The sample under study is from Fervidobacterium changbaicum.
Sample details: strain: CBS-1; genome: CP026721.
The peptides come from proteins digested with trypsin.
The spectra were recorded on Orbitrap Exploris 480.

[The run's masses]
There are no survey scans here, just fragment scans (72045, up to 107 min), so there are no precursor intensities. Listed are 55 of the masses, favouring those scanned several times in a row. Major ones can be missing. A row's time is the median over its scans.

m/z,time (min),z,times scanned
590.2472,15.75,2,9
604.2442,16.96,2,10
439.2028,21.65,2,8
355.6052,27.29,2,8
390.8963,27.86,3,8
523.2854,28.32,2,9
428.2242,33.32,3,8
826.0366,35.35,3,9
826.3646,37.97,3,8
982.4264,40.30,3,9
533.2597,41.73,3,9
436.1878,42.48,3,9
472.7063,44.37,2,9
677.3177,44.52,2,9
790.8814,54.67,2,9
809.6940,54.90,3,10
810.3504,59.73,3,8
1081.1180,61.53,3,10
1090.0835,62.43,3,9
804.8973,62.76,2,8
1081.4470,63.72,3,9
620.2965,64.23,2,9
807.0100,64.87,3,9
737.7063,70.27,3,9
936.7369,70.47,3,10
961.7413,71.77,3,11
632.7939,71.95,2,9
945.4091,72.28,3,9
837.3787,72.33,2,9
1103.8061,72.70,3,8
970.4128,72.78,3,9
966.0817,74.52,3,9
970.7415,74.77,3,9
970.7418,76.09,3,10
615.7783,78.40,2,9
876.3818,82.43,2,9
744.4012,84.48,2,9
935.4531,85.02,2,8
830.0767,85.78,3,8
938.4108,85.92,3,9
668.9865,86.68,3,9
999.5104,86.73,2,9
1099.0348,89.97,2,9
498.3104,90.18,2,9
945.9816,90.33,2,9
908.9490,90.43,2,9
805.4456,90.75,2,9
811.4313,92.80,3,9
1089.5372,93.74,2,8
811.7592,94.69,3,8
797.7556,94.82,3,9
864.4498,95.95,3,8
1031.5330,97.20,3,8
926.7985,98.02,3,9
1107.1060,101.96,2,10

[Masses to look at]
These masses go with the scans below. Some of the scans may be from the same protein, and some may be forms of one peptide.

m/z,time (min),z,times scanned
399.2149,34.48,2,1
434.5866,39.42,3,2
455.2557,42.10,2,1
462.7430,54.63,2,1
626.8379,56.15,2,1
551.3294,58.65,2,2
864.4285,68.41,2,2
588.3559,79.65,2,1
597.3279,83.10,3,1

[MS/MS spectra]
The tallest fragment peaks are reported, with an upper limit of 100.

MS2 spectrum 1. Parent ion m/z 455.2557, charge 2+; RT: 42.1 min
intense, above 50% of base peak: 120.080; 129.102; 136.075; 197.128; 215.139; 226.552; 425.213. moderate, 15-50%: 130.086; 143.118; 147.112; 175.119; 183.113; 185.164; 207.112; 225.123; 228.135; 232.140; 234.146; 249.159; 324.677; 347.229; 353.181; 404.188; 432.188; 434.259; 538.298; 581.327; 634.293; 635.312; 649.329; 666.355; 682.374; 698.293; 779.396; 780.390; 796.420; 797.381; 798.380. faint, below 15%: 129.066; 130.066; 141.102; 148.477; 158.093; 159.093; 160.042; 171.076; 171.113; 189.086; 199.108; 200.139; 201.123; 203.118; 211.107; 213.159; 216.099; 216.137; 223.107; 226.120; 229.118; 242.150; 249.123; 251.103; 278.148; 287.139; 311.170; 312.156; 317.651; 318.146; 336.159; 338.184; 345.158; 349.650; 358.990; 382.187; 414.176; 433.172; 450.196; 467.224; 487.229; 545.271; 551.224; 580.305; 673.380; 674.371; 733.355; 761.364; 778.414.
Peptide call: INTFSISK - confident, 99%
Source protein: Uncharacterized protein (CBS1_10145, A0ABX5QU51)
Annotation: 120.080 is F immonium; 129.102 is y1-H2O+; 682.374 is y6+; 234.146 is y2+; 796.420 is y7+; 779.396 is y7-NH3+; 434.259 is y4+; 228.135 is b2+; 147.112 is y1+; 581.327 is y5+; 130.086 is y1-NH3+; 347.229 is y3+; 211.107 is b2-NH3+; 200.139 is a2+; 216.137 is y2-H2O+; 778.414 is y7-H2O+; 311.170 is b3-H2O+; 545.271 is b5-H2O+; 450.196 is int. NTFS; 312.156 is b3-NH3+

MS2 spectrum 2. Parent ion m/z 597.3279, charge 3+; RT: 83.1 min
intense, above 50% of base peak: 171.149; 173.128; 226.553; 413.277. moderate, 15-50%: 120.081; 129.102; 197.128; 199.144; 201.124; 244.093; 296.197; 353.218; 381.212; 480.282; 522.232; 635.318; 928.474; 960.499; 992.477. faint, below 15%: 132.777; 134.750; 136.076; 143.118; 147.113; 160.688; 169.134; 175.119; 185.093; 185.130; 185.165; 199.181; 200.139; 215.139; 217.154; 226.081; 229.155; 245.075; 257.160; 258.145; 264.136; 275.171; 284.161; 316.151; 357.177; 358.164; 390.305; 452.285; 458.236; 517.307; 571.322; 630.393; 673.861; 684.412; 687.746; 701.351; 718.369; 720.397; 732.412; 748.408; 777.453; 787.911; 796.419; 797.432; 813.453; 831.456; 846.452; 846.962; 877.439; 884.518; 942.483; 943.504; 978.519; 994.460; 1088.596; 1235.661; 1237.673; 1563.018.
Peptide call: VVENIFKELSNEIQK - confident, 99%
Source protein: Uncharacterized protein (CBS1_10145, A0ABX5QU51)
Annotation: 171.149 is a2+; 120.081 is F immonium; 129.102 is y1-H2O+; 199.144 is b2+; 960.499 is y8+; 796.419 is y13++; 1235.661 is y10+; 1088.596 is y9+; 357.177 is int. ENI; 275.171 is y2+; 147.113 is y1+; 257.160 is y2-H2O+; 718.369 is y6+; 787.911 is y13-NH3++; 258.145 is y2-NH3+; 831.456 is y7+; 701.351 is y6-NH3+; 942.483 is b8-NH3+; 813.453 is b7-NH3+
Another precursor seems to contribute: SLDELIEM(+15.99)AR, charge 2, m/z 596.80; its peaks: 175.119 is y1+; 201.124 is b2+; 316.151 is b3+; 522.232 is y4+; 635.318 is y5+; 877.439 is y7+; 992.477 is y8+

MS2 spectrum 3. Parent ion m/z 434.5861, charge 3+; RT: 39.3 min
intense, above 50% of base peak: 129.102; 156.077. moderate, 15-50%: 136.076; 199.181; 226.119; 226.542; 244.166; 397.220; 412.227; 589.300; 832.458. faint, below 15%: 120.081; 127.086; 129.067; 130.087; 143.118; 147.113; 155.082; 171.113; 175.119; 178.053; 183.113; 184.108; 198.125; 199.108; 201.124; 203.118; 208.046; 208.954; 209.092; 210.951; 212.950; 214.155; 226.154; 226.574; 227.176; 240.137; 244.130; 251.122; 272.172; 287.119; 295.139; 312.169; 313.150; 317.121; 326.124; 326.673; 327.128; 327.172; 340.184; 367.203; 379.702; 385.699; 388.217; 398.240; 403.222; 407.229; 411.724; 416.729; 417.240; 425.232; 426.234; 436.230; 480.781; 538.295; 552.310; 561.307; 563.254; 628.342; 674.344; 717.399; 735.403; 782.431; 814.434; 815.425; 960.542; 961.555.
Peptide call: LIDKPTNLYPK - confident, 99%
Source protein: Uncharacterized protein (CBS1_10145, A0ABX5QU51)
Annotation: 129.102 is y1-H2O+; 832.458 is y7+; 244.166 is y2+; 199.181 is a2+; 136.076 is Y immonium; 589.300 is int. PTNLY; 426.234 is int. PTNL; 147.113 is y1+; 407.229 is y3+; 226.154 is y2-H2O+; 416.729 is y7++; 480.781 is y8++; 313.150 is int. PTN; 130.087 is y1-NH3+; 815.425 is y7-NH3+; 538.295 is y9++; 227.176 is b2+; 295.139 is int. PTN-H2O; 717.399 is y6-H2O+; 735.403 is y6+; 960.542 is y8+

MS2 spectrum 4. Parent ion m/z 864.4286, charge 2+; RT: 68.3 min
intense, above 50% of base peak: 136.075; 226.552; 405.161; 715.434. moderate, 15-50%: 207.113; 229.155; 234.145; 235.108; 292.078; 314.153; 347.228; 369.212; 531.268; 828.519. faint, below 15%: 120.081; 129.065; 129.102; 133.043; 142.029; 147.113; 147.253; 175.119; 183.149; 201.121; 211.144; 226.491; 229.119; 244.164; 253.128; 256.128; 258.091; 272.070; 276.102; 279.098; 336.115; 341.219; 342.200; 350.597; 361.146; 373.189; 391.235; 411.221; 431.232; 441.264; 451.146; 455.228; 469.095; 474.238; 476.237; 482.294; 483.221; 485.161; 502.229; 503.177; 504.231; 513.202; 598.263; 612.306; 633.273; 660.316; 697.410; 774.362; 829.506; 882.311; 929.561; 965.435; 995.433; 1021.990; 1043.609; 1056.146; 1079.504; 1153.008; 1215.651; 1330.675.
Peptide call: YAYDGDNTIPSAIISK - confident, 99%
Source protein: Uncharacterized protein (CBS1_10145, A0ABX5QU51)
Annotation: 136.075 is Y immonium; 715.434 is y7+; 207.113 is a2+; 235.108 is b2+; 369.212 is int. IPSA; 347.228 is y3+; 234.145 is y2+; 828.519 is y8+; 1330.675 is y13+; 1215.651 is y12+; 256.128 is int. PSA; 482.294 is int. PSAII; 129.102 is y1-H2O+; 929.561 is y9+; 1043.609 is y10+; 451.146 is int. YDGD; 147.113 is y1+; 513.202 is b4+

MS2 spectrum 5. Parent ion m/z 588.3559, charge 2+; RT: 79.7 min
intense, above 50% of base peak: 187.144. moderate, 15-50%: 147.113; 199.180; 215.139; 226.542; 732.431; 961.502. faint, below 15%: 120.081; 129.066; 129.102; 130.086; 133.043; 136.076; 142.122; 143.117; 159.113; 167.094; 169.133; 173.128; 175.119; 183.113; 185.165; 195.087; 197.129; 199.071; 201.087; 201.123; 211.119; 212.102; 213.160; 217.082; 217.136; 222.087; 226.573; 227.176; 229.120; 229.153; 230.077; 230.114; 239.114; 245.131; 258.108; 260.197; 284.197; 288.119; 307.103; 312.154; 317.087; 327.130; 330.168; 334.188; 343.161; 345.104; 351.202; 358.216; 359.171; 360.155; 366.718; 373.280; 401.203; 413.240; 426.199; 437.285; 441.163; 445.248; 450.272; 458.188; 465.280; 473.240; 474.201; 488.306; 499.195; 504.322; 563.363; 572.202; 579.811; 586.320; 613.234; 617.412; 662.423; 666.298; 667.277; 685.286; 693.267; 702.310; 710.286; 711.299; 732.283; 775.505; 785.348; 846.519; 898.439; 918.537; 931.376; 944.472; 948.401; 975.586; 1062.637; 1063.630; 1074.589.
Peptide call: LSEAIVIVGFK - confident, 99%
Source protein: HDOD domain-containing protein (CBS1_09145, A0ABX5QUP1)
Annotation: 147.113 is y1+; 129.102 is y1-H2O+; 662.423 is y6+; 201.123 is b2+; 120.081 is F immonium; 130.086 is y1-NH3+; 173.128 is a2+; 450.272 is y4+; 775.505 is y7+; 351.202 is y3+; 975.586 is y9+; 312.154 is b3-H2O+; 183.113 is b2-H2O+; 330.168 is b3+; 288.119 is int. SEA; 401.203 is b4+; 413.240 is int. EAIV; 284.197 is int. AIV

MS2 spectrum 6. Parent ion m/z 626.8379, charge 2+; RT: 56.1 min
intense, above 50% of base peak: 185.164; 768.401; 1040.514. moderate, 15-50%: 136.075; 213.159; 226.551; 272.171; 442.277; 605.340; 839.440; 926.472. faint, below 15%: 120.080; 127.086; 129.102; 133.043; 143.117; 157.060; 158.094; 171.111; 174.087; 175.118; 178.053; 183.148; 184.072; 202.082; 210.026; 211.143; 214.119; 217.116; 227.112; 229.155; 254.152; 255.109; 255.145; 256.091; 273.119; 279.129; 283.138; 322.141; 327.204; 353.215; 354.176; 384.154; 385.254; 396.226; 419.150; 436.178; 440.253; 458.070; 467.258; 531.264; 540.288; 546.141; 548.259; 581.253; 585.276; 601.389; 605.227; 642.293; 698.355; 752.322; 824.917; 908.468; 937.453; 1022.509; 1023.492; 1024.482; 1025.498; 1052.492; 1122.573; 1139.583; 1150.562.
Peptide call: LVNSAYYGLPR - confident, 99%
Source protein: HDOD domain-containing protein (CBS1_09145, A0ABX5QUP1)
Annotation: 1040.514 is y9+; 185.164 is a2+; 768.401 is y6+; 926.472 is y8+; 839.440 is y7+; 605.340 is y5+; 213.159 is b2+; 442.277 is y4+; 272.171 is y2+; 136.075 is Y immonium; 1023.492 is y9-NH3+; 255.145 is y2-NH3+; 202.082 is int. NS; 273.119 is int. NSA; 327.204 is b3+; 1139.583 is y10+; 175.118 is y1+; 255.109 is int. NSA-H2O; 1022.509 is y9-H2O+; 214.119 is int. VN; 385.254 is y3+; 174.087 is int. NS-CO; 211.143 is int. LP; 384.154 is int. YYG; 143.117 is int. GL-CO; 908.468 is y8-H2O+; 467.258 is b5-H2O+; 396.226 is b4-H2O+; 322.141 is int. SAY; 184.072 is int. NS-H2O; 183.148 is int. LP-CO; 171.111 is int. GL; 158.094 is y1-NH3+

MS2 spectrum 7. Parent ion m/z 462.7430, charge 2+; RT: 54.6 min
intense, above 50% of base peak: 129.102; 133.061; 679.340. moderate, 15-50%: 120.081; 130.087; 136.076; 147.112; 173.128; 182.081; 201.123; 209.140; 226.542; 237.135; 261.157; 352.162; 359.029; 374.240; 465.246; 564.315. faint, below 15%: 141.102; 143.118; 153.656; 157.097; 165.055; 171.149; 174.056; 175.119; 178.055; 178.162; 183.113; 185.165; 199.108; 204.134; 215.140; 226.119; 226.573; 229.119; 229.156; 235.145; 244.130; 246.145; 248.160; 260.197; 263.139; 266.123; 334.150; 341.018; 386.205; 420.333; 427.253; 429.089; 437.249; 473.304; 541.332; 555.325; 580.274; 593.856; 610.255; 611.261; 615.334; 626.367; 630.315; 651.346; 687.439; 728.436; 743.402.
Peptide call: HVDLVDLN - confident, 99%
Source protein: Uncharacterized protein (CBS1_10145, A0ABX5QU51)
Annotation: 133.061 is y1+; 679.340 is b6+; 465.246 is b4+; 237.135 is b2+; 209.140 is a2+; 352.162 is b3+; 564.315 is b5+; 229.119 is y2-NH3+; 437.249 is a4+; 334.150 is b3-H2O+; 246.145 is y2+; 651.346 is a6+; 427.253 is int. VDLV

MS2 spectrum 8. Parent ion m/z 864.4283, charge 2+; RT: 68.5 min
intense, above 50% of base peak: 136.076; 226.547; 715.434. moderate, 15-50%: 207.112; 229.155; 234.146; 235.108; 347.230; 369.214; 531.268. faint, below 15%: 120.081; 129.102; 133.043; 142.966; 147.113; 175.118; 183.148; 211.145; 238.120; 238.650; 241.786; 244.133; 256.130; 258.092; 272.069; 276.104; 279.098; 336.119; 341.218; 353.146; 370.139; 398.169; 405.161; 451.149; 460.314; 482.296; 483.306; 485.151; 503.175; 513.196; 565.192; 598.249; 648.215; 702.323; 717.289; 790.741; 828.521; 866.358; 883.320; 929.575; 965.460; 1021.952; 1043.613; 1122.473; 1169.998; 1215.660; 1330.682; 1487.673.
Same precursor as scan 4 and at about the same time. The peaks in common include that scan's y2+, y3+, y7+, y8+, y9+, y10+, y12+ and y13+.
Peptide call: YAYDGDNTIPSAIISK - confident, 99%
Source protein: Uncharacterized protein (CBS1_10145, A0ABX5QU51)
Annotation: 715.434 is y7+; 136.076 is Y immonium; 235.108 is b2+; 207.112 is a2+; 369.214 is int. IPSA; 234.146 is y2+; 347.230 is y3+; 482.296 is int. PSAII; 1330.682 is y13+; 828.521 is y8+; 1215.660 is y12+; 129.102 is y1-H2O+; 279.098 is int. YD; 1043.613 is y10+; 256.130 is int. PSA; 929.575 is y9+; 460.314 is y4+; 183.148 is int. IP-CO; 147.113 is y1+; 336.119 is int. YDG; 451.149 is int. YDGD; 883.320 is b8-NH3+; 211.145 is int. IP; 513.196 is b4+; 238.120 is int. PSA-H2O; 398.169 is b3+

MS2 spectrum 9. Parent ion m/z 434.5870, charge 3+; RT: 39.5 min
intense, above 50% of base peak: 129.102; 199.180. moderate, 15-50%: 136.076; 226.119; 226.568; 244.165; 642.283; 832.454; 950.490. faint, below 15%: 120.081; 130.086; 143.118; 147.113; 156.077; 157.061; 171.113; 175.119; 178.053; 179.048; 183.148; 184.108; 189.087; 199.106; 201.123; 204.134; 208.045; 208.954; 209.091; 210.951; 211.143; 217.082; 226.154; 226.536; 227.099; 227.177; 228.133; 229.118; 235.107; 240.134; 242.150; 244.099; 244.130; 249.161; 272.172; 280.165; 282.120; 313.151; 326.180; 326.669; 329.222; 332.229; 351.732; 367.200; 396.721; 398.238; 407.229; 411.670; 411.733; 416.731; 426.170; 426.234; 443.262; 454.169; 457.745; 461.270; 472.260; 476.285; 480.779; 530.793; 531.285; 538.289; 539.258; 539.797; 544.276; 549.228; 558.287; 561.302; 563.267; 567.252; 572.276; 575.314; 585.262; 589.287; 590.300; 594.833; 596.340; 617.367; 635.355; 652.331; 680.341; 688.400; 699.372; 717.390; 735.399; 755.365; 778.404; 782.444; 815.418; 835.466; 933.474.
The same precursor as scan 3 and at about the same time. The peaks in common include scan 3's y1+, y2+, y3+, y6+, y7+, y7++, y8++ and y9++.
Peptide call: LIDKPTNLYPK - confident, 99%
Source protein: Uncharacterized protein (CBS1_10145, A0ABX5QU51)
Annotation: 129.102 is y1-H2O+; 199.180 is a2+; 832.454 is y7+; 244.165 is y2+; 136.076 is Y immonium; 147.113 is y1+; 227.177 is b2+; 426.234 is int. PTNL; 407.229 is y3+; 480.779 is y8++; 313.151 is int. PTN; 416.731 is y7++; 735.399 is y6+; 226.154 is y2-H2O+; 594.833 is y10++; 130.086 is y1-NH3+; 782.444 is b7+; 538.289 is y9++; 717.390 is y6-H2O+

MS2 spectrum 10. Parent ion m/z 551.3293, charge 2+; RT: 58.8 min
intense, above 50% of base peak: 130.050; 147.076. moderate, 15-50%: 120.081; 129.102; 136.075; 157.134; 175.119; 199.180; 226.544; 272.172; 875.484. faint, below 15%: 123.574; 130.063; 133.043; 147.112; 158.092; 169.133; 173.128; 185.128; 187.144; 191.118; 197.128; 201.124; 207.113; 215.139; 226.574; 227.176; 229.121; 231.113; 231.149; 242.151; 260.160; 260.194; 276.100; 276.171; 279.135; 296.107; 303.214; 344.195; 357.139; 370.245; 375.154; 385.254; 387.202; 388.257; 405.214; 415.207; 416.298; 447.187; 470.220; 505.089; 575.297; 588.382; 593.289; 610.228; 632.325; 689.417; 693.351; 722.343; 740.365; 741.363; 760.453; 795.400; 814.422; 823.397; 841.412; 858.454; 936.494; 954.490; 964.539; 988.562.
Peptide call: IIDASTLQIK - fairly confident, 90%
Source protein: Uncharacterized protein (CBS1_10145, A0ABX5QU51)
Annotation: 199.180 is a2+; 875.484 is y8+; 129.102 is y1-H2O+; 760.453 is y7+; 388.257 is y3+; 147.112 is y1+; 227.176 is b2+; 988.562 is y9+; 260.194 is y2+; 689.417 is y6+; 858.454 is y8-NH3+; 370.245 is y3-H2O+

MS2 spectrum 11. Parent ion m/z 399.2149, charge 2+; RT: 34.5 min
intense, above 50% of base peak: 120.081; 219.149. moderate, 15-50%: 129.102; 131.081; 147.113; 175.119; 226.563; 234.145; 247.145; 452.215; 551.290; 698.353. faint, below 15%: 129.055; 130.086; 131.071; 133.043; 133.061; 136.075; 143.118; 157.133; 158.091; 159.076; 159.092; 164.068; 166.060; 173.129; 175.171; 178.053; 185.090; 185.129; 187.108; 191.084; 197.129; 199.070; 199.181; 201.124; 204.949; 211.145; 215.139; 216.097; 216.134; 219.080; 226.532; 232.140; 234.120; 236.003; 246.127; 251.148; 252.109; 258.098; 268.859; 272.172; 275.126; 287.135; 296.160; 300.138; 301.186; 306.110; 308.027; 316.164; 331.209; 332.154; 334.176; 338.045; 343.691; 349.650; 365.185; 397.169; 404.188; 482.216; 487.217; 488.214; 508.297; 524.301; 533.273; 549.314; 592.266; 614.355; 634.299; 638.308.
Peptide call: VFVSMSK - confident, 99%
Source protein: Uncharacterized protein (CBS1_10145, A0ABX5QU51)
Annotation: 120.081 is F immonium; 219.149 is a2+; 551.290 is y5+; 698.353 is y6+; 452.215 is y4+; 129.102 is y1-H2O+; 234.145 is y2+; 247.145 is b2+; 147.113 is y1+; 365.185 is y3+; 130.086 is y1-NH3+; 216.134 is y2-H2O+; 334.176 is int. FVS; 187.108 is int. VS; 533.273 is y5-H2O+; 191.084 is int. SM-CO; 219.080 is int. SM; 316.164 is int. FVS-H2O; 306.110 is int. SMS

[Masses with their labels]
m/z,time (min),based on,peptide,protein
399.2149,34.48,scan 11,VFVSMSK,Uncharacterized protein (A0ABX5QU51)
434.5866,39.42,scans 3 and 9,LIDKPTNLYPK,Uncharacterized protein (A0ABX5QU51)
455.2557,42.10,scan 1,INTFSISK,Uncharacterized protein (A0ABX5QU51)
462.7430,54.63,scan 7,HVDLVDLN,Uncharacterized protein (A0ABX5QU51)
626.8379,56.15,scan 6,LVNSAYYGLPR,HDOD domain-containing protein (A0ABX5QUP1)
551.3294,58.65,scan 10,IIDASTLQIK,Uncharacterized protein (A0ABX5QU51)
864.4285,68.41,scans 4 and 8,YAYDGDNTIPSAIISK,Uncharacterized protein (A0ABX5QU51)
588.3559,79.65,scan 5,LSEAIVIVGFK,HDOD domain-containing protein (A0ABX5QUP1)
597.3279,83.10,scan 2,VVENIFKELSNEIQK,Uncharacterized protein (A0ABX5QU51)

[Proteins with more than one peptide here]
- Scans 1, 2, 3, 4, 7, 8, 9, 10 and 11: 7 peptides of Uncharacterized protein (CBS1_10145, A0ABX5QU51). These scans cover residues 50-57, 118-124, 175-184, 228-235, 241-255 and 262-288 of its 424 residues.
- Scans 5 and 6: 2 peptides of HDOD domain-containing protein (CBS1_09145, A0ABX5QUP1). These scans cover residues 53-63 and 68-78 of its 289 residues.